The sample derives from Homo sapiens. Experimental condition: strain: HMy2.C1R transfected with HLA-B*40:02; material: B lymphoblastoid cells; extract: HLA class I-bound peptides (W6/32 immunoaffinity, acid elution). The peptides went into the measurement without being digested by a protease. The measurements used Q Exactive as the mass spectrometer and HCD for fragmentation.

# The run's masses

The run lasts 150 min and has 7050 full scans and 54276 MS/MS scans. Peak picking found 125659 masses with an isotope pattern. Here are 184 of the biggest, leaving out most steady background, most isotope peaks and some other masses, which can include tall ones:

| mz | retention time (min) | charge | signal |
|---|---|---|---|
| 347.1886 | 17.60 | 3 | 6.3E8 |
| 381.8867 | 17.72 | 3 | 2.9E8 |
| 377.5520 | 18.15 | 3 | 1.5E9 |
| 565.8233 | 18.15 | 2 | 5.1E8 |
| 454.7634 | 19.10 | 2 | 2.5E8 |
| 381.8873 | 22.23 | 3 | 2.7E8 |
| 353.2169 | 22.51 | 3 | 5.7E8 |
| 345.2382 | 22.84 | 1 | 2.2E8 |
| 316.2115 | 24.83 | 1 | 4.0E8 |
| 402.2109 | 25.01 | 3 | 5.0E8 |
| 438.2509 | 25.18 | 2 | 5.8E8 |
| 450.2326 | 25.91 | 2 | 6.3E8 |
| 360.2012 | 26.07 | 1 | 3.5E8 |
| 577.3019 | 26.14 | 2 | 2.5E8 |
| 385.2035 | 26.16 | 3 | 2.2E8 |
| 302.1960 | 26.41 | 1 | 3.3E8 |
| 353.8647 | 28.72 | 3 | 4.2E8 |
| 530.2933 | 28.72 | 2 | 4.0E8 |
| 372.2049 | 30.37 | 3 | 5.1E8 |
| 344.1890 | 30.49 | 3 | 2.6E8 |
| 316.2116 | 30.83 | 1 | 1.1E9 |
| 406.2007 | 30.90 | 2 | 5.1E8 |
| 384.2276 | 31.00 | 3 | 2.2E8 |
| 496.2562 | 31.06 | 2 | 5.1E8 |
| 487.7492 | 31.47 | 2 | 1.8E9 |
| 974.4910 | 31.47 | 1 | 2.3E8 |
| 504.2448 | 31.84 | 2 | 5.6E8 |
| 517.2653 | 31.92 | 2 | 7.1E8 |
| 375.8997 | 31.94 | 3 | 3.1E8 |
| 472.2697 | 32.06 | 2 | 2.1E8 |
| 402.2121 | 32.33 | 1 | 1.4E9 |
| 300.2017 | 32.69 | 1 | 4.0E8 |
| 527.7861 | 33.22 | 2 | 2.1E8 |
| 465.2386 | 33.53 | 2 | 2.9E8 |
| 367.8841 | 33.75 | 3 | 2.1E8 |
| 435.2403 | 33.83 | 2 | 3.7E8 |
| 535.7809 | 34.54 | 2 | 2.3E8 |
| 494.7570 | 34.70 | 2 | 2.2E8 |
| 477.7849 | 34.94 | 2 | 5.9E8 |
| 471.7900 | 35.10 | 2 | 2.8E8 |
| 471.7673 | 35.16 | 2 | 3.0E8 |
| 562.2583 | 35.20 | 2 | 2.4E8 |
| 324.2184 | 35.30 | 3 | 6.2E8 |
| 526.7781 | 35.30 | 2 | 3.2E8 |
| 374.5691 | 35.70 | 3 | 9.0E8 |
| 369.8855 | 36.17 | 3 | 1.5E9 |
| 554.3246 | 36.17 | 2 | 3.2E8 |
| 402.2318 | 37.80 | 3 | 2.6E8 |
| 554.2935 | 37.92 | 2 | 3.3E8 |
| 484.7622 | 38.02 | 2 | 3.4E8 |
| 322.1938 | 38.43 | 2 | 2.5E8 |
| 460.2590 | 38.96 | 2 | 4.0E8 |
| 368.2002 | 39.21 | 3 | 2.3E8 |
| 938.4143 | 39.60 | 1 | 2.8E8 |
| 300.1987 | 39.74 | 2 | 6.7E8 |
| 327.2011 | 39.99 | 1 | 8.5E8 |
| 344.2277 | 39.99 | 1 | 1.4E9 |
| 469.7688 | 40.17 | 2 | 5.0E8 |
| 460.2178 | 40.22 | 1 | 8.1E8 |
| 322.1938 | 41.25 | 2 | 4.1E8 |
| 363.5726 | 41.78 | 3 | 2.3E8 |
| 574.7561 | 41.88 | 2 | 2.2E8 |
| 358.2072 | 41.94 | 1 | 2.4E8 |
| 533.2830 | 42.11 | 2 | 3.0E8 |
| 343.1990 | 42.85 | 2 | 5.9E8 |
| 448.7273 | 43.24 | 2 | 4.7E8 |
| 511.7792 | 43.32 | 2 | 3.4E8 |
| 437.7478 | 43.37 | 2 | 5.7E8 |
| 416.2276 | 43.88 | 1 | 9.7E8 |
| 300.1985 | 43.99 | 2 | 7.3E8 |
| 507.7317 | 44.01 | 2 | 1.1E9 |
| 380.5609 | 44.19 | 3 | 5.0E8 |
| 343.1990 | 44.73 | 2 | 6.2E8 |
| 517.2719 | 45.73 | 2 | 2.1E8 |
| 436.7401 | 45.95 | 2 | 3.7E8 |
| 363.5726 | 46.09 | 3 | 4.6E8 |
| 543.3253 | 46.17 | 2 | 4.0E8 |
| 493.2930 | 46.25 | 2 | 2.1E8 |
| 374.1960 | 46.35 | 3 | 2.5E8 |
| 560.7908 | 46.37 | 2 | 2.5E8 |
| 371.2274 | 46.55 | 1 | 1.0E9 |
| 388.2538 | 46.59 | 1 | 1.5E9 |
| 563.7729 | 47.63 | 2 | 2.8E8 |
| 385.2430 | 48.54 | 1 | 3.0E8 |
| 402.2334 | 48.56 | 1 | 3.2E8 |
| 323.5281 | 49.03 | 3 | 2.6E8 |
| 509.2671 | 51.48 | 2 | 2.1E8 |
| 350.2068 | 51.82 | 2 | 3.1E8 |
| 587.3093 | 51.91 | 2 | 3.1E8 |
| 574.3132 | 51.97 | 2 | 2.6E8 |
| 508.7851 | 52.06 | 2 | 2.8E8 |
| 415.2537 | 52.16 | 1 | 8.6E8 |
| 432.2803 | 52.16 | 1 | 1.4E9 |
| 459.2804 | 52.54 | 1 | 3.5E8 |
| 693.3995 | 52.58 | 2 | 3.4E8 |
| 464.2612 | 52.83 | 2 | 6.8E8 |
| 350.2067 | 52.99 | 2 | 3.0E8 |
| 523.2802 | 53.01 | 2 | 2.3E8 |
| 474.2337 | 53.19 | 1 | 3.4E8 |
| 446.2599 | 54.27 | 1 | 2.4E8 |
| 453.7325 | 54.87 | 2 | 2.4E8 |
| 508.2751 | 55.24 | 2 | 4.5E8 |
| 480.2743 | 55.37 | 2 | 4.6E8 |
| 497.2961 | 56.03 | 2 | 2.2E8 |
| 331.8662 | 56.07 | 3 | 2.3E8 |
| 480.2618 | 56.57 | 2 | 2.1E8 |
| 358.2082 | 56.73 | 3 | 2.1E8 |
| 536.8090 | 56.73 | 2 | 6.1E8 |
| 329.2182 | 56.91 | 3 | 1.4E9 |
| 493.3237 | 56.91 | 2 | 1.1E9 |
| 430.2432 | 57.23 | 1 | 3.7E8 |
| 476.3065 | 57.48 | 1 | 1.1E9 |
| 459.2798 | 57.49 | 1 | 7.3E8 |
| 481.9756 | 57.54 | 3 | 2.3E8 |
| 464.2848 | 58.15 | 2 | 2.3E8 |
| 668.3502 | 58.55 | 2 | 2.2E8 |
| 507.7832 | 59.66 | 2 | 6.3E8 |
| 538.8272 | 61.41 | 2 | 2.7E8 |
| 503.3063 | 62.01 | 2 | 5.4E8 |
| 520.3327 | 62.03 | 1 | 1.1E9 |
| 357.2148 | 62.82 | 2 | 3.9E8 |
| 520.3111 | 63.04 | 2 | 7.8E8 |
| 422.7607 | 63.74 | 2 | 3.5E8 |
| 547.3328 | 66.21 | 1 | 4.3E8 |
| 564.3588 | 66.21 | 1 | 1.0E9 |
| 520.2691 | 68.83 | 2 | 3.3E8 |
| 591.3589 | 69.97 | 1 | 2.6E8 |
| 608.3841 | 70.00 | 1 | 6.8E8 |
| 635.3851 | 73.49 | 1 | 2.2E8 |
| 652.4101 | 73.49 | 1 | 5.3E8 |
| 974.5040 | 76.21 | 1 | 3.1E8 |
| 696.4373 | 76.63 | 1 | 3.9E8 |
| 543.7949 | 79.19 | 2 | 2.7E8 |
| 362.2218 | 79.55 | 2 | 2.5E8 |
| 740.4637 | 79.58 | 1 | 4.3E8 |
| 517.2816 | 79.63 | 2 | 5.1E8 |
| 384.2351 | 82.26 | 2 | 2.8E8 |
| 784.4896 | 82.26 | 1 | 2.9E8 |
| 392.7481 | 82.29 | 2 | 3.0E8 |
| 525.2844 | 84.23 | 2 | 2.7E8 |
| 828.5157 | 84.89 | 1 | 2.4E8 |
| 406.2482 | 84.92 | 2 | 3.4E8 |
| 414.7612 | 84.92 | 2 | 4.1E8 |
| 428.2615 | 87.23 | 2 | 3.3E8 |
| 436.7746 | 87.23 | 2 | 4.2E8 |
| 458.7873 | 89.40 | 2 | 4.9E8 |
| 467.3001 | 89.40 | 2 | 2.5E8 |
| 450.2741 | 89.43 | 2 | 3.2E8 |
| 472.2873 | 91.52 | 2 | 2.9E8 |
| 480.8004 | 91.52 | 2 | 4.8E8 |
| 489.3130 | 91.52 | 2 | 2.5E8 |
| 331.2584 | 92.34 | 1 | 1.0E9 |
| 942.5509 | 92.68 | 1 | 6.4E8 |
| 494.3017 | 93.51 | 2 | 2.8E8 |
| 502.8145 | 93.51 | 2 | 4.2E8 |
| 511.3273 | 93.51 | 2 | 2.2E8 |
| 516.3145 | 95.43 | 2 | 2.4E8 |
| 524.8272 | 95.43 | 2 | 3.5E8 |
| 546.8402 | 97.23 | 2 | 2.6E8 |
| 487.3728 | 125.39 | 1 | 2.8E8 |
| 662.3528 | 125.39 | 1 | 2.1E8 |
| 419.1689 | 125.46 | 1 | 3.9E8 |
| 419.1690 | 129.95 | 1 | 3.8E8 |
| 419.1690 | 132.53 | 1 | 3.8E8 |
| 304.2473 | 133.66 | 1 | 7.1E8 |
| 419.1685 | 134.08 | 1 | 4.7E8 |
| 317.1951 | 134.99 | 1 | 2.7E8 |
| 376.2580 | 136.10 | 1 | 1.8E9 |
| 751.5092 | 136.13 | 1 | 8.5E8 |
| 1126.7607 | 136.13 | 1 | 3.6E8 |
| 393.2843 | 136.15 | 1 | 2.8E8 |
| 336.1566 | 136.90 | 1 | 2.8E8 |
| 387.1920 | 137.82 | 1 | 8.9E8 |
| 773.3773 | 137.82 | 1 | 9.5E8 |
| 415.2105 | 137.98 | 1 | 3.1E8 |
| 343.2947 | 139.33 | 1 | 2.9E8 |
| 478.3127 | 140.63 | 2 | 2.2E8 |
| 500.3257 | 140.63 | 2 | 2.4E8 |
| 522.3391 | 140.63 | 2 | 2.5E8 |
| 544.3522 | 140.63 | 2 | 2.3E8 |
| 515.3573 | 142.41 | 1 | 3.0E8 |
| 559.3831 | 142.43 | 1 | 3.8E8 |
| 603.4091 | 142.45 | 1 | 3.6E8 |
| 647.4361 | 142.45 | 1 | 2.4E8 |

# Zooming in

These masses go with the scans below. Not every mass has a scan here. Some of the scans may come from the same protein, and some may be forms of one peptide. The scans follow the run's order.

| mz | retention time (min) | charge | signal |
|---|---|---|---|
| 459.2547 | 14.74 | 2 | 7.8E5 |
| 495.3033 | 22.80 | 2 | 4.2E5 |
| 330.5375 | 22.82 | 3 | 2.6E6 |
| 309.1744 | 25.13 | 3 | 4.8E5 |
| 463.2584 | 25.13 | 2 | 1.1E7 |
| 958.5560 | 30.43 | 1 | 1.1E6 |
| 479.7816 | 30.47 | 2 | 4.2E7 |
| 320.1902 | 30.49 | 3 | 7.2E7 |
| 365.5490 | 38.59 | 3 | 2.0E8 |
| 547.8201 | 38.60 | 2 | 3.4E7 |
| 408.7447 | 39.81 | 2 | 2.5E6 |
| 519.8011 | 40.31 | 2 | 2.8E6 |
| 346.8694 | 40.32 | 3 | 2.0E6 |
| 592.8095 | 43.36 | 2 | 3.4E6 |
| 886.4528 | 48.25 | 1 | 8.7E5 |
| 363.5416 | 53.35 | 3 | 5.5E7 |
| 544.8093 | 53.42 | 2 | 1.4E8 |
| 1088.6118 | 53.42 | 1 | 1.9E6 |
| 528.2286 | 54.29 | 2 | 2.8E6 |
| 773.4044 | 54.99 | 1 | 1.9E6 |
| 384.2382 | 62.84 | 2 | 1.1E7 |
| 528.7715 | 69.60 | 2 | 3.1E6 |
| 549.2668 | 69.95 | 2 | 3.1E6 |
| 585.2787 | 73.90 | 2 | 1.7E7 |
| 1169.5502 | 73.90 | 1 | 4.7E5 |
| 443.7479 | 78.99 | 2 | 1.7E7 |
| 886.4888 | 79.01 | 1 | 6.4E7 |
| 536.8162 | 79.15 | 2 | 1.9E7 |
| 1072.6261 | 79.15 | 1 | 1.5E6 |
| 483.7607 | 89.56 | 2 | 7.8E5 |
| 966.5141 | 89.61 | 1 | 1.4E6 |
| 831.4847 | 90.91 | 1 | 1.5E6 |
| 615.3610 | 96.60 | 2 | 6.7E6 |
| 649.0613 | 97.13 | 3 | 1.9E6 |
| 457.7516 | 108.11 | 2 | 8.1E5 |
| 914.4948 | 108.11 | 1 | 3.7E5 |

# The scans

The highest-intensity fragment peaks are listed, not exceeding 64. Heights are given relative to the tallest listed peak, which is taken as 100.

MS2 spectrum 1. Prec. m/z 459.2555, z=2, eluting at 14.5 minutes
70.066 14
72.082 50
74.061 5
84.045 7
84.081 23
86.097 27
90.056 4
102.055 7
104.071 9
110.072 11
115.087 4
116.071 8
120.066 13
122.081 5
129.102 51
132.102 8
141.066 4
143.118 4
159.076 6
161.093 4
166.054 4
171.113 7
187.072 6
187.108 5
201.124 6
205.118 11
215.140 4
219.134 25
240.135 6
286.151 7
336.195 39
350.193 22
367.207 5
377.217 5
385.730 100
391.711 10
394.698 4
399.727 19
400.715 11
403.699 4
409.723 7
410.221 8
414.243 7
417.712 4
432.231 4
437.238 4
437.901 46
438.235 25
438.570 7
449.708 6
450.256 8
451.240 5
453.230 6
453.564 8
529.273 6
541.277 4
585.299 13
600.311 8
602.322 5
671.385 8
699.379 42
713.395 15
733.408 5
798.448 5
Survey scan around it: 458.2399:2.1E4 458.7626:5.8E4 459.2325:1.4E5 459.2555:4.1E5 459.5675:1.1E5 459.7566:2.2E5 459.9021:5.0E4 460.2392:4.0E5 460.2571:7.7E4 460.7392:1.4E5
Identified fragments: y1 = 120.066, y2 = 219.134, b2 = 286.151, b3 = 414.243, b4 = 529.273, b5 = 600.311, b6 = 699.379, b6++ = 350.193, b7 = 798.448, b7++ = 399.727, y1-H2O = 102.055, y2-H2O = 201.124, a6 = 671.385, imm V = 72.082, imm T = 74.061, imm E-H2O = 84.045, imm K-NH3 = 84.081
Candidate: REKDAVVT - good

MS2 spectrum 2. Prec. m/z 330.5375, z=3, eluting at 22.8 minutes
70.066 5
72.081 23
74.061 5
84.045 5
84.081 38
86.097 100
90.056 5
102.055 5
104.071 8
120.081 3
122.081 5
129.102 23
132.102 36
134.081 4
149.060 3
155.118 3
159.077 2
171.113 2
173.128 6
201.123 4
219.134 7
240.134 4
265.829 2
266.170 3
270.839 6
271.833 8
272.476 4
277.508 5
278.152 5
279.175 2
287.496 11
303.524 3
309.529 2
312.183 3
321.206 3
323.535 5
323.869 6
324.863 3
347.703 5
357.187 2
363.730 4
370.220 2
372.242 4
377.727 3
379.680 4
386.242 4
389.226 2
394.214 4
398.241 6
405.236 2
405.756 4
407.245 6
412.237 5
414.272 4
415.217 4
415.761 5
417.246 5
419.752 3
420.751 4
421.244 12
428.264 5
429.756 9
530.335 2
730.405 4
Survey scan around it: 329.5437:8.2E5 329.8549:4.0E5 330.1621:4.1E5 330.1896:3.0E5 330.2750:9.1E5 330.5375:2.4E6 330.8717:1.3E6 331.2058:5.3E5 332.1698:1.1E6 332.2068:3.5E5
Identified fragments: y1 = 132.102, y2 = 219.134, b3 = 386.242, b8++ = 429.756, y2-H2O = 201.123, b2-H2O = 240.134, b7-NH3++ = 377.727, b8-H2O++ = 420.751, b8-NH3++ = 421.244, precursor-NH3+++ = 324.863, imm E-H2O = 84.045, imm K-NH3 = 84.081, imm L/I = 86.097, imm E = 102.055
Candidate: KEKGKSISL - good

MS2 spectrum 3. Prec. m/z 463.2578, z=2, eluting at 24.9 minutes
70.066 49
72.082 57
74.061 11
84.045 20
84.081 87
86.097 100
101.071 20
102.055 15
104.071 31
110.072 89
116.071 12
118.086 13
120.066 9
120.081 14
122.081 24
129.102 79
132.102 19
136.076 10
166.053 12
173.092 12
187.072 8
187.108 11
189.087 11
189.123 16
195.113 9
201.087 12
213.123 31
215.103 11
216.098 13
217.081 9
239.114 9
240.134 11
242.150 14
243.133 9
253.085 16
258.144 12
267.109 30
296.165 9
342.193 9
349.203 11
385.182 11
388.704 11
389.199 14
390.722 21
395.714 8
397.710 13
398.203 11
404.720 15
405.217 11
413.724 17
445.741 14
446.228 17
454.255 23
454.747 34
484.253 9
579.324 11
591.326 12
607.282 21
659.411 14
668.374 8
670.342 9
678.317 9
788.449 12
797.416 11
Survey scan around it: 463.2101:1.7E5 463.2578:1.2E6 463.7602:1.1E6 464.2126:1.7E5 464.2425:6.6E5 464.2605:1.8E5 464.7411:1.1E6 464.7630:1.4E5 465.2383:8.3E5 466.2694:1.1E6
Identified fragments: y1 = 132.102, y4 = 484.253, y6 = 668.374, y7 = 797.416, b2 = 258.144, b5 = 579.324, b7++ = 397.710, y2-H2O = 242.150, y2-NH3 = 243.133, b2-H2O = 240.134, b4-NH3++ = 213.123, b7-H2O++ = 388.704, b7-NH3++ = 389.199, precursor-H2O++ = 454.255, precursor-NH3++ = 454.747, imm E-H2O = 84.045, imm K-NH3 = 84.081, imm L/I = 86.097, imm Q = 101.071, imm E = 102.055, imm H = 110.072
Candidate: KEAIHSQL - good

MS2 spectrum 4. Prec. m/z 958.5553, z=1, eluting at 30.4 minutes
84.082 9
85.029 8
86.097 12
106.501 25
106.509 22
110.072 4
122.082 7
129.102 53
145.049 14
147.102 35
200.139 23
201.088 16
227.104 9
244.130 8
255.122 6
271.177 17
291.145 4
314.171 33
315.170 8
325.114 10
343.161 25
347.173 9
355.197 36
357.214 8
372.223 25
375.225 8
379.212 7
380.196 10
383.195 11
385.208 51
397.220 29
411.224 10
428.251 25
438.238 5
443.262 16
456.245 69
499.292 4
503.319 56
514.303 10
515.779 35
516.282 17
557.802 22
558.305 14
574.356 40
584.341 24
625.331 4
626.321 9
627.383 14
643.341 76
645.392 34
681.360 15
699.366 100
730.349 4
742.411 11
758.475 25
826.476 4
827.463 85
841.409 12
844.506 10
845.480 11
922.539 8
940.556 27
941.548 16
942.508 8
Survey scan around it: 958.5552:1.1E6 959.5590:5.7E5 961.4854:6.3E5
Identified fragments: y3 = 375.225, y4 = 503.319, y5 = 574.356, y6 = 645.392, y7 = 758.475, b2 = 201.088, b3 = 314.171, b4 = 385.208, b5 = 456.245, b6 = 584.341, b7 = 699.366, b8 = 827.463, y3-H2O = 357.214, y6-H2O = 627.383, b5-H2O = 438.238, b7-H2O = 681.360, a5 = 428.251, int AK = 200.139, int KD = 244.130, int AAK = 271.177, int KDK = 372.223, int AKDK = 443.262, imm K-NH3 = 84.082, imm L/I = 86.097
Candidate: AEIAAKDKL - firm

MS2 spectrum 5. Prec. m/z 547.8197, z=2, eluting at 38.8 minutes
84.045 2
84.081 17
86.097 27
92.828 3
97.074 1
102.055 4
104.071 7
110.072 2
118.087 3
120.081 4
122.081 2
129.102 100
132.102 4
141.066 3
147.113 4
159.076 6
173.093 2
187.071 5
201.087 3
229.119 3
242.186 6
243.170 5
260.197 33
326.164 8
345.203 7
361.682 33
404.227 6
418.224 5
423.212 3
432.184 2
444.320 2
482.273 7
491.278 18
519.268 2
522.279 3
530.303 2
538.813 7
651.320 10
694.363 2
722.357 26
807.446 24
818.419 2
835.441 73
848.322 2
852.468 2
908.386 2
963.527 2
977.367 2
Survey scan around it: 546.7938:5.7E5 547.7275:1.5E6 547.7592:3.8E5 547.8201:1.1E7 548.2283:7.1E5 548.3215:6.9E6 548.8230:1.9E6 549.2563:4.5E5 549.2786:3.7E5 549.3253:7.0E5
Identified fragments: y1 = 132.102, y2 = 260.197, y4 = 444.320, b3 = 423.212, b4 = 522.279, b5 = 651.320, b5++ = 326.164, b6 = 722.357, b6++ = 361.682, b7 = 835.441, b7++ = 418.224, b8++ = 482.273, y2-H2O = 242.186, y2-NH3 = 243.170, b7-NH3 = 818.419, a6 = 694.363, a7 = 807.446, precursor-H2O++ = 538.813, int EA-CO = 173.093, int EA = 201.087, int VE = 229.119, imm E-H2O = 84.045, imm K-NH3 = 84.081, imm L/I = 86.097, imm E = 102.055, imm H = 110.072
Candidate: REHVEAIKI - firm

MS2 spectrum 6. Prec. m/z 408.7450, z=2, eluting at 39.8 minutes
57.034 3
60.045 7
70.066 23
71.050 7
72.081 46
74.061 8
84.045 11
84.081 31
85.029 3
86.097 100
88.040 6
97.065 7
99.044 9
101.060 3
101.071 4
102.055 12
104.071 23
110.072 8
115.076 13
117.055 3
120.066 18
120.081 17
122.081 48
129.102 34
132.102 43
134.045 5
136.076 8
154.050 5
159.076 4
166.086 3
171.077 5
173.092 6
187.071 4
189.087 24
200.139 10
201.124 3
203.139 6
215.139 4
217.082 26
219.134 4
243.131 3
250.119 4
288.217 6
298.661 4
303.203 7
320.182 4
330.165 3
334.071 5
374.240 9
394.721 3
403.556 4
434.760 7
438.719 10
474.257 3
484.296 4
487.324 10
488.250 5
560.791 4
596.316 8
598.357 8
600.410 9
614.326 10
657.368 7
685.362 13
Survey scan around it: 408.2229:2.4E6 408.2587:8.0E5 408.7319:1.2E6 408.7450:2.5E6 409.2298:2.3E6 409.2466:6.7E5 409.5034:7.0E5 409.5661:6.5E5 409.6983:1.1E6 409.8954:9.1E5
Identified fragments: y3 = 303.203, y4 = 374.240, y5 = 487.324, y6 = 600.410, b2 = 217.082, b3 = 330.165, y1-H2O = 129.102, a1 = 60.045, a2 = 189.087, imm V = 72.081, imm E-H2O = 84.045, imm K-NH3 = 84.081, imm L/I = 86.097, imm E = 102.055
Candidate: SELLAGVK - tentative; SEIIAKGV - speculative; SEILNKL - speculative; SEILKNL - speculative

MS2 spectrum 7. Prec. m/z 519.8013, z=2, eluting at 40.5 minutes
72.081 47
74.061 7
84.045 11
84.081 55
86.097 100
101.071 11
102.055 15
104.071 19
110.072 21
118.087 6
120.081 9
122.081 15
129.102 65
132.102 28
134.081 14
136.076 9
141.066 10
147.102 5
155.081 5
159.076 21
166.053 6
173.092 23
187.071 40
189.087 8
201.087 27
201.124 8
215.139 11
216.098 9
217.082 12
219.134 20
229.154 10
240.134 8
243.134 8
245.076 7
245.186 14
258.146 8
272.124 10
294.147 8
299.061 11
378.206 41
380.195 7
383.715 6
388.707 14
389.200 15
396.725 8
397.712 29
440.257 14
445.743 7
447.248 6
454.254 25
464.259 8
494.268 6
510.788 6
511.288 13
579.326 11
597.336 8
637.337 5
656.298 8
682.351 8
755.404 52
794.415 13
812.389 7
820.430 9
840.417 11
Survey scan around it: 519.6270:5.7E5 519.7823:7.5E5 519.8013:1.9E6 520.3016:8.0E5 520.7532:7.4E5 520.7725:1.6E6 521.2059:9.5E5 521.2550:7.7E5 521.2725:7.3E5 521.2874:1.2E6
Against scan 3, the neutral mass is about 113.09 Da heavier. Recurring here: that scan's b2, b5, b7++ and y1. Moved by the same mass: that scan's y4 to 597.336 (y5 here).
Identified fragments: y1 = 132.102, y2 = 245.186, y5 = 597.336, b2 = 258.146, b5 = 579.326, b7 = 794.415, b7++ = 397.712, b8++ = 454.254, b2-H2O = 240.134, b7-H2O++ = 388.707, b7-NH3++ = 389.200, b8-NH3++ = 445.743, precursor-NH3++ = 511.288, imm E-H2O = 84.045, imm K-NH3 = 84.081, imm L/I = 86.097, imm Q = 101.071, imm E = 102.055, imm H = 110.072
Candidate: KEAIHSQLL - firm

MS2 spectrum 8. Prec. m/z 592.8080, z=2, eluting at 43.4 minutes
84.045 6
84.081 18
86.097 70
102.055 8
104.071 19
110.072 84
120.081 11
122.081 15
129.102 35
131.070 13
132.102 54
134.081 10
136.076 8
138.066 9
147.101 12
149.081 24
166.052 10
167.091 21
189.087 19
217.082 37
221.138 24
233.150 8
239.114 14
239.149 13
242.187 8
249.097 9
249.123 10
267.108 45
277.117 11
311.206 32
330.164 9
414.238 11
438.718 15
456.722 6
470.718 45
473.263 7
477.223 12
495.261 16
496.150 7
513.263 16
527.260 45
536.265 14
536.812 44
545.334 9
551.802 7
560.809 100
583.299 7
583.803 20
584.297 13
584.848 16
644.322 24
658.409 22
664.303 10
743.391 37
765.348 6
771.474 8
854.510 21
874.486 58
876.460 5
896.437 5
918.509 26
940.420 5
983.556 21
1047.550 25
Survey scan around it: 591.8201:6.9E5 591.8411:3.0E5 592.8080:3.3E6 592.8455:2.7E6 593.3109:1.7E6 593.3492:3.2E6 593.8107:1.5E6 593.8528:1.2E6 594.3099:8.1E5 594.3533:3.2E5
Identified fragments: y1 = 132.102, y6 = 771.474, y7 = 918.509, y8 = 1047.550, b2 = 267.108, b7++ = 470.718, b8++ = 527.260, y7-CH4SO = 854.510, y8-CH4SO = 983.556, b2-H2O = 249.097, a2 = 239.114, precursor-CH4SO++ = 560.809, precursor-H2O++ = 583.803, precursor-NH3++ = 584.297, imm E-H2O = 84.045, imm L/I = 86.097, imm E = 102.055, imm H = 110.072
Candidate: HEM(+15.99)IRQEIL - firm

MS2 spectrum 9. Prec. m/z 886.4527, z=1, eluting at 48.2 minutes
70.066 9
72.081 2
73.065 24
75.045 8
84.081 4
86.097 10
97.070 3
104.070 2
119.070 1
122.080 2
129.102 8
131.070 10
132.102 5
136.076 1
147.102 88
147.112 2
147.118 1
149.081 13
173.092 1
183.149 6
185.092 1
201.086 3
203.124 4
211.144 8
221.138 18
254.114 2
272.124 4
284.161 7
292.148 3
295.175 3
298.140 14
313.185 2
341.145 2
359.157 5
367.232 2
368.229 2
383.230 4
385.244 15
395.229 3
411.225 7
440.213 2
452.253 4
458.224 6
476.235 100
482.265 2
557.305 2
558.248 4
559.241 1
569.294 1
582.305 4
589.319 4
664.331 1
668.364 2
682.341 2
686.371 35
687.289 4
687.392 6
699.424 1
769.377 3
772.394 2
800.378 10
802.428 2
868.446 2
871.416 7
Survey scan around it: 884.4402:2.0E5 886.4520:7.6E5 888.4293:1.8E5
Identified fragments: y3 = 292.148, y5 = 476.235, y6 = 589.319, y7 = 686.371, b2 = 201.086, b3 = 298.140, b4 = 411.225, b7 = 682.341, b8 = 769.377, y5-H2O = 458.224, y7-H2O = 668.364, b7-H2O = 664.331, a2 = 173.092, a4 = 383.230, precursor-H2O = 868.446, int PSS-H2O = 254.114, int PSS = 272.124, int PSSS = 359.157, int PLPS = 395.229, int PLPSSS = 569.294, imm P = 70.066, imm V = 72.081, imm L/I = 86.097
Candidate: AEPLPSSSV - firm

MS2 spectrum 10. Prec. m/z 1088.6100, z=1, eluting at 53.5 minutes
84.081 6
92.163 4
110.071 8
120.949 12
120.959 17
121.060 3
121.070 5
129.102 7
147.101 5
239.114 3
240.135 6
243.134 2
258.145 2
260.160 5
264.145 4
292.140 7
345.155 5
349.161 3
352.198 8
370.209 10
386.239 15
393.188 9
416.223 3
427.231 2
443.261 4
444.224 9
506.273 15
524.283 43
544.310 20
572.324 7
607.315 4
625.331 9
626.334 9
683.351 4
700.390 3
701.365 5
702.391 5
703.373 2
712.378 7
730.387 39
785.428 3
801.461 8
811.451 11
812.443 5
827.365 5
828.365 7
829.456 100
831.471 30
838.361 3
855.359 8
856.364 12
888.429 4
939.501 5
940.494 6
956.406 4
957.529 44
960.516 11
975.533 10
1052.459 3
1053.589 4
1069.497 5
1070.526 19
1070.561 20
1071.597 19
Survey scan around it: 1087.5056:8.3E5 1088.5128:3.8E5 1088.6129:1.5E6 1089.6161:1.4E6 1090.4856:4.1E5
Identified fragments: y2 = 260.160, y6 = 703.373, y7 = 831.471, y8 = 960.516, b2 = 258.145, b3 = 386.239, b4 = 443.261, b5 = 544.310, b6 = 730.387, b7 = 829.456, b6-H2O = 712.378, b7-H2O = 811.451, b8-H2O = 939.501, b8-NH3 = 940.494, a6 = 702.391, a7 = 801.461, int GTW = 345.155, int GTWV = 444.224, imm K-NH3 = 84.081
Candidate: KEKGTWVQL - firm

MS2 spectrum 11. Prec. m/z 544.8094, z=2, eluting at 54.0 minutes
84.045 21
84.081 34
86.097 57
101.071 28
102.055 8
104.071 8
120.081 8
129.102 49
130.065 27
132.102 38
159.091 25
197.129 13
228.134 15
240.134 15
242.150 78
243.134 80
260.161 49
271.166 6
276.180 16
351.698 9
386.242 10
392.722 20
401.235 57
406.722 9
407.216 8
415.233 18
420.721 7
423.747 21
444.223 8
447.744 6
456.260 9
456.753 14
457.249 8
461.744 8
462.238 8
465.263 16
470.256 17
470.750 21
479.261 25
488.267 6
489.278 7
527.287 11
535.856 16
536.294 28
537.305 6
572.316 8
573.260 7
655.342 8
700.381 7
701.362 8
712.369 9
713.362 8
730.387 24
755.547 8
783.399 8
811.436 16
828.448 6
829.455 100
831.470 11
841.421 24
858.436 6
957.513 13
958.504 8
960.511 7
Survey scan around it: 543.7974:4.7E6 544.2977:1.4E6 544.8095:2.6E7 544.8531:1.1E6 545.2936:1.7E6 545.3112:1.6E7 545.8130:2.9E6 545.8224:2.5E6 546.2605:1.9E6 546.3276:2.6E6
Same neutral mass as scan 10, at another charge and at about the same time. The peaks in common include scan 10's b3, b6, b7, y2, y7 and y8.
Identified fragments: y1 = 132.102, y2 = 260.161, y7 = 831.470, y8 = 960.511, b3 = 386.242, b6 = 730.387, b7 = 829.455, b7++ = 415.233, b8 = 957.513, b8++ = 479.261, y2-H2O = 242.150, y2-NH3 = 243.134, b2-H2O = 240.134, b5-NH3 = 527.287, b6-NH3 = 713.362, b7-NH3++ = 406.722, b8-H2O++ = 470.256, b8-NH3++ = 470.750, precursor-NH3++ = 536.294, int VQ = 228.134, int GTWV = 444.223, imm E-H2O = 84.045, imm K-NH3 = 84.081, imm L/I = 86.097, imm Q = 101.071, imm E = 102.055, imm W = 159.091
Candidate: KEKGTWVQL - firm

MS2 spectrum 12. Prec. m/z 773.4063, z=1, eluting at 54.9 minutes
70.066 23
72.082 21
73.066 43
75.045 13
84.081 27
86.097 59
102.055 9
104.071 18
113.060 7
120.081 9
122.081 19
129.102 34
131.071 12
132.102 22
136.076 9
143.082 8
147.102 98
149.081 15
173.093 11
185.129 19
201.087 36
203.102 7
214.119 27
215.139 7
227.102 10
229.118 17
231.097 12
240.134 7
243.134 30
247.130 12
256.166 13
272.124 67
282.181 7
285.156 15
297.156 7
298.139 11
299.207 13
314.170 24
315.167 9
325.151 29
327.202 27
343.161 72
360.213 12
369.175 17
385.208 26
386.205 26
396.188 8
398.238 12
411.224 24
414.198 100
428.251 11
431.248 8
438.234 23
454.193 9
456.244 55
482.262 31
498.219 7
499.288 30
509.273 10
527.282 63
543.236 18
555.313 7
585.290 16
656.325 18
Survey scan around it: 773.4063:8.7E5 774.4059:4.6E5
Identified fragments: y2 = 247.130, y3 = 360.213, y4 = 431.248, b2 = 201.087, b3 = 272.124, b4 = 343.161, b5 = 414.198, b6 = 527.282, b7 = 656.325, y2-H2O = 229.118, y6-H2O = 555.313, b4-H2O = 325.151, b5-H2O = 396.188, b6-H2O = 509.273, a2 = 173.093, a4 = 315.167, a5 = 386.205, a6 = 499.288, int AAA = 214.119, int AAL = 256.166, int ALE = 314.170, int AAAL = 327.202, int AALE = 385.208, imm V = 72.082, imm L/I = 86.097, imm E = 102.055
Candidate: AEAAALEV - firm

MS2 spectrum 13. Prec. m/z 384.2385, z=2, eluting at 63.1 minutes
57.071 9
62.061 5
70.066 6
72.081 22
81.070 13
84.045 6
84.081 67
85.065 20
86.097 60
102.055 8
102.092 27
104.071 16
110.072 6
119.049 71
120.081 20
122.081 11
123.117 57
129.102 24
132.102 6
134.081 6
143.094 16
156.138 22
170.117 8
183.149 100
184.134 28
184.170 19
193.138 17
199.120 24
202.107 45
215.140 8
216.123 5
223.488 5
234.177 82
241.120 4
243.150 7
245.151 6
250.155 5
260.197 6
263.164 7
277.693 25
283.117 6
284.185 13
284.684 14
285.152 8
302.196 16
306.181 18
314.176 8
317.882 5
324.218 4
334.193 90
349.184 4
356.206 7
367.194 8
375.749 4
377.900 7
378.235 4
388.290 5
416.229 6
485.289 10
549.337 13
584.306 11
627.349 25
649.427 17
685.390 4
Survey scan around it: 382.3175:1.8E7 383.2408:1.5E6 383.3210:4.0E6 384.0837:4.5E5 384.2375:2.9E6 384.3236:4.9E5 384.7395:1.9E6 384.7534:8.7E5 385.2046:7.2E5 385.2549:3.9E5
Identified fragments: none made
Candidate: no peptide assigned

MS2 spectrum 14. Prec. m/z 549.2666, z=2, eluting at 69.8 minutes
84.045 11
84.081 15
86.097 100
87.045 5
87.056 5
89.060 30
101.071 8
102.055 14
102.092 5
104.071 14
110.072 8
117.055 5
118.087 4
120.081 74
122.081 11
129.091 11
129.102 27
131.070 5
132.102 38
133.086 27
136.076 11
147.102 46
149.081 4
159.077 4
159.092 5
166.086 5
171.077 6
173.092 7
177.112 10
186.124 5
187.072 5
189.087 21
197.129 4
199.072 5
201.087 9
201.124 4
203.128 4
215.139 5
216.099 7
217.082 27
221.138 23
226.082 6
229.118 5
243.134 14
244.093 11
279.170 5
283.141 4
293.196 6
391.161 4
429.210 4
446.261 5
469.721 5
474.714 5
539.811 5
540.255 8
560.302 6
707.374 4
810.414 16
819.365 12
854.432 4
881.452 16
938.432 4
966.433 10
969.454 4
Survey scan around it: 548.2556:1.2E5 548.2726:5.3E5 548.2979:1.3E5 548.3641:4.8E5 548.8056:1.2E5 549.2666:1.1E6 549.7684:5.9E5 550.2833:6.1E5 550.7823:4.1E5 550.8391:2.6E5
Identified fragments: y1 = 132.102, y4 = 446.261, y5 = 560.302, y6 = 707.374, b2 = 244.093, b3 = 391.161, b8 = 966.433, y2-H2O = 243.134, b2-H2O = 226.082, b8-H2O++ = 474.714, a1 = 101.071, a2 = 216.099, a8 = 938.432, int GK = 186.124, int NGKE = 429.210, imm E-H2O = 84.045, imm K-NH3 = 84.081, imm L/I = 86.097, imm N = 87.056, imm E = 102.055, imm F = 120.081
Candidate: QDFFNGKEL - good; SEAPRDYFL - speculative

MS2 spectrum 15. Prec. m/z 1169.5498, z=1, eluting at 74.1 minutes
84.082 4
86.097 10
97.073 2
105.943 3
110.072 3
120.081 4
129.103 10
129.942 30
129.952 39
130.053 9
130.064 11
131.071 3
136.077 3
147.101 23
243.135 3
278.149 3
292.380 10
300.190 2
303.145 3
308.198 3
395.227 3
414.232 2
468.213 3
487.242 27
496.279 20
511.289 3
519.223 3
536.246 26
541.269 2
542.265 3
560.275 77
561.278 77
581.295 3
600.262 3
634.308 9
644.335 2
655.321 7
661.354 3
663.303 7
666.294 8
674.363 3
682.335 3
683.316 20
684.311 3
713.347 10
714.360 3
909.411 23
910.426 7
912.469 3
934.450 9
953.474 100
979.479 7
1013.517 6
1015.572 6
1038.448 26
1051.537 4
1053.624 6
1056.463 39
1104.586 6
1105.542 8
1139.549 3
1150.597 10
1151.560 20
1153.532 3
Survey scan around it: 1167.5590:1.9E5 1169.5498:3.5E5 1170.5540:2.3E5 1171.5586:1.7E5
Identified fragments: y4 = 487.242, y5 = 634.308, y7 = 953.474, b4 = 536.246, b5 = 683.316, b7 = 909.411, b8 = 1038.448, y2-H2O = 243.135, b4-NH3 = 519.223, b5-NH3 = 666.294, a5 = 655.321, imm L/I = 86.097, imm F = 120.081, imm Y = 136.077
Candidate: SEYRFPEEL - firm

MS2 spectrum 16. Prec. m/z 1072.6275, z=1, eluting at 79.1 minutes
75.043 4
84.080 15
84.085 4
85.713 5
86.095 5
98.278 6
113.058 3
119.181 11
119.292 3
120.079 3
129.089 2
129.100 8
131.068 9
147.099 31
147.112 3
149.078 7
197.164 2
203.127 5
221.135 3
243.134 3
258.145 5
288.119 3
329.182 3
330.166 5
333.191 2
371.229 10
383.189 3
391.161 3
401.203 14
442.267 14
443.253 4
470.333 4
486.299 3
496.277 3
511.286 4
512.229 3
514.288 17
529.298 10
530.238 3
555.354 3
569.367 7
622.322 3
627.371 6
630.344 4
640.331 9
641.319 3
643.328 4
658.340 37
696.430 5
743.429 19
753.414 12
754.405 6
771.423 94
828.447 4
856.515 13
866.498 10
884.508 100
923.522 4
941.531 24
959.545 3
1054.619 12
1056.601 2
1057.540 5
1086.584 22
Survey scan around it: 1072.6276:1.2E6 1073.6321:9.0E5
Identified fragments: b2 = 258.145, b3 = 371.229, b4 = 442.267, b5 = 529.298, b6 = 658.340, b7 = 771.423, b8 = 884.508, b9 = 941.531, b5-H2O = 511.286, b6-H2O = 640.331, b6-NH3 = 641.319, b7-H2O = 753.414, b7-NH3 = 754.405, b8-H2O = 866.498, b9-H2O = 923.522, a6 = 630.344, a7 = 743.429, a8 = 856.515, precursor-H2O = 1054.619, int EI = 243.134, int ASE = 288.119, int SEI = 330.166, int EIAS = 401.203, int SEII = 443.253, imm K-NH3 = 84.080, imm L/I = 86.095
Candidate: KEIASEIIGL - firm

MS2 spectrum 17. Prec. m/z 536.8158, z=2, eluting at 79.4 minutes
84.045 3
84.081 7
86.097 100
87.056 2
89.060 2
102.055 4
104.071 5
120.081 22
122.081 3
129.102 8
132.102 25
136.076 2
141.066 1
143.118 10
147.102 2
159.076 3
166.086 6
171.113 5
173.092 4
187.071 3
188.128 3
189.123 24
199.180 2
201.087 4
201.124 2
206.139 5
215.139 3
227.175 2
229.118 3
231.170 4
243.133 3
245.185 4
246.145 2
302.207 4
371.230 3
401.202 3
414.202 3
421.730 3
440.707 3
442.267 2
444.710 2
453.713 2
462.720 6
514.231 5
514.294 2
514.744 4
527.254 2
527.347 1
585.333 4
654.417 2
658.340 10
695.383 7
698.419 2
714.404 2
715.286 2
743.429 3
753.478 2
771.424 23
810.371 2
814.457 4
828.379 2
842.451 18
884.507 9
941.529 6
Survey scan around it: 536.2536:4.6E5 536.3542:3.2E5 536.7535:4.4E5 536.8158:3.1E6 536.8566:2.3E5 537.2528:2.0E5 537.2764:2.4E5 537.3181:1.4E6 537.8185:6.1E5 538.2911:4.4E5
The same neutral mass as scan 16, at another charge and at about the same time. Recurring here: scan 16's b3, b4, b6, b7, b8 and b9.
Identified fragments: y1 = 132.102, y2 = 189.123, y3 = 302.207, b3 = 371.230, b4 = 442.267, b6 = 658.340, b7 = 771.424, b8 = 884.507, b9 = 941.529, y2-H2O = 171.113, a7 = 743.429, int AS-H2O = 141.066, int AS = 159.076, int II-CO = 199.180, int EI-CO = 215.139, int II = 227.175, int EI = 243.133, int EIAS = 401.202, imm E-H2O = 84.045, imm K-NH3 = 84.081, imm L/I = 86.097, imm E = 102.055
Candidate: KEIASEIIGL - firm

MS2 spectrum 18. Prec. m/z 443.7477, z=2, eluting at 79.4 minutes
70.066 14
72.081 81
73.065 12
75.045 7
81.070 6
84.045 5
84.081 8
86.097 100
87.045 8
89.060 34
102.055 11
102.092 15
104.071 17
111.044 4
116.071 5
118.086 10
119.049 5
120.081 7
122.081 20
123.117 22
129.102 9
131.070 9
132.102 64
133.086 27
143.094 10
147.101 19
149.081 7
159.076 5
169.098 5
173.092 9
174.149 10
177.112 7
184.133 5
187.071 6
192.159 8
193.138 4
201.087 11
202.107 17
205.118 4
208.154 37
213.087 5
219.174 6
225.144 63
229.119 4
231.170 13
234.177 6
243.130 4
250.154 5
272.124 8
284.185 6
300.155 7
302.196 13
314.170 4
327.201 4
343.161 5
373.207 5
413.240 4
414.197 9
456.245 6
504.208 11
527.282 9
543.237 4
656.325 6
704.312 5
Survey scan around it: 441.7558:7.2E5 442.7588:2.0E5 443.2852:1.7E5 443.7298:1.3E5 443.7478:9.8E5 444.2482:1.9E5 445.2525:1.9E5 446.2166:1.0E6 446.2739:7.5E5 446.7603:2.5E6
Compared with scan 12, the neutral mass is about 113.08 Da heavier. Recurring here: scan 12's b2, b3, b4, b5, b6 and b7.
Identified fragments: y1 = 132.102, y2 = 231.170, b2 = 201.087, b3 = 272.124, b4 = 343.161, b5 = 414.197, b6 = 527.282, b7 = 656.325, a2 = 173.092, int ALE = 314.170, int AAAL = 327.201, int ALEV = 413.240, imm V = 72.081, imm E-H2O = 84.045, imm L/I = 86.097, imm E = 102.055
Candidate: AEAAALEVL - firm

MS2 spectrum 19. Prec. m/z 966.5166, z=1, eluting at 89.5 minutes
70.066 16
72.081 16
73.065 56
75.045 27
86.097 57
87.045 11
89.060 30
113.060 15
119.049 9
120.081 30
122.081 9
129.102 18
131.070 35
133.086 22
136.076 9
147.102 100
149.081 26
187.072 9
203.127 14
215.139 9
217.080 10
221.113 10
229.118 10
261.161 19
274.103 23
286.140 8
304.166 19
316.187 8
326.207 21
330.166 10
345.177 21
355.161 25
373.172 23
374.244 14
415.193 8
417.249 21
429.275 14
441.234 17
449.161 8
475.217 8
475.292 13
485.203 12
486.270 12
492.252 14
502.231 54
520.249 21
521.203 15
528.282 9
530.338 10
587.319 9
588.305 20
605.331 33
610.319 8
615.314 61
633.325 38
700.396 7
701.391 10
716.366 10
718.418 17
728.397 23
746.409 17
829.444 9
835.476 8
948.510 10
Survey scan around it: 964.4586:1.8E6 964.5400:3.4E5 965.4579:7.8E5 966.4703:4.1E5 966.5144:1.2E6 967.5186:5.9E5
Identified fragments: y2 = 221.113, b2 = 217.080, b3 = 274.103, b4 = 373.172, b6 = 633.325, b7 = 746.409, y3-H2O = 316.187, y4-H2O = 429.275, b4-H2O = 355.161, b5-H2O = 502.231, b6-H2O = 615.314, b7-H2O = 728.397, b8-H2O = 829.444, a4 = 345.177, a6 = 605.331, a7 = 718.418, precursor-H2O = 948.510, int EGV = 286.140, int GVF = 304.166, int FLL = 374.244, int GVFL = 417.249, int FLLT = 475.292, imm V = 72.081, imm L/I = 86.097, imm F = 120.081
Candidate: SEGVFLLTT - firm

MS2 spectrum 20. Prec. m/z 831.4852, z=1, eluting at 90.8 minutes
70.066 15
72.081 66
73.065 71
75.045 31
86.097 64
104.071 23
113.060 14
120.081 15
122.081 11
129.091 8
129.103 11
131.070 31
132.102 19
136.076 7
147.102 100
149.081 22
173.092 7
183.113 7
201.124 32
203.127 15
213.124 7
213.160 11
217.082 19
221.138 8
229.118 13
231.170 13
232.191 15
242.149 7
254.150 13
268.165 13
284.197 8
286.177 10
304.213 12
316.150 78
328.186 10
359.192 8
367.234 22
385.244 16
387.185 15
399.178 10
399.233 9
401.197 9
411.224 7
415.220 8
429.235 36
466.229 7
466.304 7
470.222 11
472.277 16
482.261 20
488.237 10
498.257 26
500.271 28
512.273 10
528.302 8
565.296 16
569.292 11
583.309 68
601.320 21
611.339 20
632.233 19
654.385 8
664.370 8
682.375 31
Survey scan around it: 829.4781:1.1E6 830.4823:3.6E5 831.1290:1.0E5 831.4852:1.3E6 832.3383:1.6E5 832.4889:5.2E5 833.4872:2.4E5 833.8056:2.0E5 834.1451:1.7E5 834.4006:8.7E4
Identified fragments: y1 = 132.102, y2 = 231.170, b2 = 217.082, b3 = 316.150, b4 = 429.235, b5 = 500.271, b6 = 601.320, y2-H2O = 213.160, y4-H2O = 385.244, b4-H2O = 411.224, b5-H2O = 482.261, b6-H2O = 583.309, b7-H2O = 682.375, a5 = 472.277, int LAT-H2O = 268.165, int VLA = 284.197, int LAT = 286.177, int DVL = 328.186, imm V = 72.081, imm L/I = 86.097
Candidate: TDVLATVL - firm

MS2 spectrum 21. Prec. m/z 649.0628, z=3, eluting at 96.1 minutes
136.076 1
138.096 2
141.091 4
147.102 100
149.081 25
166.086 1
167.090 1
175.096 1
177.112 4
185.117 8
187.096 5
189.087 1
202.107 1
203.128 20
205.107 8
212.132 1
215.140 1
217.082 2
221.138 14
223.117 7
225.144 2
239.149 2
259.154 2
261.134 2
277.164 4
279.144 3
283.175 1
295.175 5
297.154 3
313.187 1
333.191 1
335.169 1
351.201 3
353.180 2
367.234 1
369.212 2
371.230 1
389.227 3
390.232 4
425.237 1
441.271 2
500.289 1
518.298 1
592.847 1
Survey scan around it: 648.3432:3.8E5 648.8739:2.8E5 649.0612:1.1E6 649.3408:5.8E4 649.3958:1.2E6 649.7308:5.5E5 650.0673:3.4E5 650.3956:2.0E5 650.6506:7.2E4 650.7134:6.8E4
Identified fragments: none made
Candidate: no peptide assigned

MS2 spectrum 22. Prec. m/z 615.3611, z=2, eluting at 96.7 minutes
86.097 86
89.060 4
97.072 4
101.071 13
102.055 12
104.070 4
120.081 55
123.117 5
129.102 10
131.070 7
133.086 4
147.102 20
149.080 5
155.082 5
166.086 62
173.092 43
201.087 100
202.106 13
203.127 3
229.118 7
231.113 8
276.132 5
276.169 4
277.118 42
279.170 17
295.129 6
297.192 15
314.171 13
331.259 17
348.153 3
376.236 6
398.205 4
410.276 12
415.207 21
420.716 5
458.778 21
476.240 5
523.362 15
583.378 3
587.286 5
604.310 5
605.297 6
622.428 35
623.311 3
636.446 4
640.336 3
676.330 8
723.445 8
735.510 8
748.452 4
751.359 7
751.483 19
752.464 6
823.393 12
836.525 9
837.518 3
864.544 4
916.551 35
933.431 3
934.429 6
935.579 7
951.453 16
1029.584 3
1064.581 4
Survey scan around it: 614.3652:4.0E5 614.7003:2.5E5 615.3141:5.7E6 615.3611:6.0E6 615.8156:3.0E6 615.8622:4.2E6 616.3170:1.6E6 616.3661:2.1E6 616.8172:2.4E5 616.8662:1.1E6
Identified fragments: y1 = 166.086, y2 = 295.129, y8 = 916.551, y8++ = 458.778, b2 = 201.087, b3 = 314.171, b7 = 723.445, b8 = 836.525, y2-H2O = 277.118, a2 = 173.092, int VE = 229.118, int PAK = 297.192, int LPAK = 410.276, int PAKIL = 523.362, int PAKILV = 622.428, imm L/I = 86.097, imm E = 102.055, imm F = 120.081
Candidate: AELPAKILVEF - firm
Looks chimeric with: AEFKEAFQLF/2 at m/z 615.32, with y2 = 279.170, b3 = 348.153, b5 = 605.297, b6 = 676.330, b7 = 823.393, b8 = 951.453

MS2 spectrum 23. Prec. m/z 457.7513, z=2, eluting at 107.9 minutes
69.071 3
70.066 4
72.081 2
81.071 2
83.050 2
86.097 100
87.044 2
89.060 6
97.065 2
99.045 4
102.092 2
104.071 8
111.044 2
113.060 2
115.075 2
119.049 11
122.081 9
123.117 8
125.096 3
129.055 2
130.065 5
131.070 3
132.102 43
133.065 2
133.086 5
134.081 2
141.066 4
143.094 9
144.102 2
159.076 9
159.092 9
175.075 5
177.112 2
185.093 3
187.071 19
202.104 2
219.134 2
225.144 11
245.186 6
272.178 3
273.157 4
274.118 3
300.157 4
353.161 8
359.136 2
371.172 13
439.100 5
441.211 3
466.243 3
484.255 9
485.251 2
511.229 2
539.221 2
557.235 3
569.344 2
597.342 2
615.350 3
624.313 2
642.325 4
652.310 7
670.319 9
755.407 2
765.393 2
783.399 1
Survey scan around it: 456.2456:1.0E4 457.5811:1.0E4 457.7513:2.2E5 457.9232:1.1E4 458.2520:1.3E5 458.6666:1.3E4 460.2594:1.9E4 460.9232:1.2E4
Identified fragments: y1 = 132.102, y2 = 245.186, y5 = 615.350, b2 = 187.071, b3 = 300.157, b6 = 670.319, b7 = 783.399, y5-H2O = 597.342, b6-H2O = 652.310, b7-H2O = 765.393, a2 = 159.076, a6 = 642.325, a7 = 755.407, int PS = 185.093, int SW = 274.118, int PSW-H2O = 353.161, int PSW = 371.172, int LPSW = 484.255, imm P = 70.066, imm L/I = 86.097, imm W = 159.092
Candidate: GELPSWIL - good

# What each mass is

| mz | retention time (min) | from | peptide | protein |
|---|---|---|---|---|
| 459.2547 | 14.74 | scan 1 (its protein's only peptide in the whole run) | REKDAVVT | RILPL2 (rests on one peptide) |
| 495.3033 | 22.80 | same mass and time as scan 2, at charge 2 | KEKGKSISL | FANCI |
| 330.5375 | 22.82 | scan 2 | KEKGKSISL | FANCI |
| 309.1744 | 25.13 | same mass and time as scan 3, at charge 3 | KEAIHSQL | PFDN1 |
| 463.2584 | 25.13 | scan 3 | KEAIHSQL | PFDN1 |
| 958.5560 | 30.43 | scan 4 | AEIAAKDKL | TMED9 |
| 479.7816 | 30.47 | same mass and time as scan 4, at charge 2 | AEIAAKDKL | TMED9 |
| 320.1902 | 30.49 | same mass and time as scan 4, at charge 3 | AEIAAKDKL | TMED9 |
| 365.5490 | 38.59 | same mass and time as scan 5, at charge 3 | REHVEAIKI | ZWINT |
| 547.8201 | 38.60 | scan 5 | REHVEAIKI | ZWINT |
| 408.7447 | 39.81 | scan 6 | SELLAGVK (only a guess) | - |
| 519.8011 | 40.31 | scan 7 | KEAIHSQLL | PFDN1 |
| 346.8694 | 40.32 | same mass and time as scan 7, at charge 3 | KEAIHSQLL | PFDN1 |
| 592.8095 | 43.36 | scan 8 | HEM(+15.99)IRQEIL | FANCI |
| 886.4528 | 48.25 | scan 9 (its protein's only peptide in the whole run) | AEPLPSSSV | SETD1A (rests on one peptide) |
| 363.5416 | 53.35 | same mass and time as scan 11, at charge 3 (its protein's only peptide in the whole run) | KEKGTWVQL | RPL21 (rests on one peptide) |
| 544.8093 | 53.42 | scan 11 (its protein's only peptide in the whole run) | KEKGTWVQL | RPL21 (rests on one peptide) |
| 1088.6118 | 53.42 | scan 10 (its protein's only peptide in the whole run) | KEKGTWVQL | RPL21 (rests on one peptide) |
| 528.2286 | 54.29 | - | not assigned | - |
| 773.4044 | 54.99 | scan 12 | AEAAALEV | ZWINT |
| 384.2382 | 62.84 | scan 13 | not assigned | - |
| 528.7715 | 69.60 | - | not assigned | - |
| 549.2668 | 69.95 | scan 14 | QDFFNGKEL | - |
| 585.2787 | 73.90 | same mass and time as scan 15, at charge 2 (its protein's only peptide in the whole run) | SEYRFPEEL | EEF1G (rests on one peptide) |
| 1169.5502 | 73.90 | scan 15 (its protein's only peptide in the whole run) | SEYRFPEEL | EEF1G (rests on one peptide) |
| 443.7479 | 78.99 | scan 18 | AEAAALEVL | ZWINT |
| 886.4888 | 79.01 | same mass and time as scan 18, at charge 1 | AEAAALEVL | ZWINT |
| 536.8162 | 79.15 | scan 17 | KEIASEIIGL | FANCI |
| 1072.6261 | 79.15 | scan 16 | KEIASEIIGL | FANCI |
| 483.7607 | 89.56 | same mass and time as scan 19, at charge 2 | SEGVFLLTT | SFPQ |
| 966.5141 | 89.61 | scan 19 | SEGVFLLTT | SFPQ |
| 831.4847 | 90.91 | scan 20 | TDVLATVL | AP2A1 |
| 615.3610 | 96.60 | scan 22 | AELPAKILVEF | ZWINT |
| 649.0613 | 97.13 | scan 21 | not assigned | - |
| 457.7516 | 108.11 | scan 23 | GELPSWIL | ATP5MF |
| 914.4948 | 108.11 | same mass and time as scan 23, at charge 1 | GELPSWIL | ATP5MF |

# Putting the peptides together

- Scans 2, 8, 16 and 17: 3 peptides of Fanconi anemia group I protein (FANCI, Q9NVI1). These scans cover residues 83-92, 433-441 and 898-906 of its 1328 residues.
- Scans 3 and 7: 2 peptides of Prefoldin subunit 1 (PFDN1, O60925). These scans cover residues 73-81 of its 122 residues.
- Scans 5, 12, 18 and 22: 4 peptides of Outer kinetochore KNL1 complex subunit ZWINT (ZWINT, O95229). These scans cover residues 8-16, 32-42 and 104-112 of its 277 residues.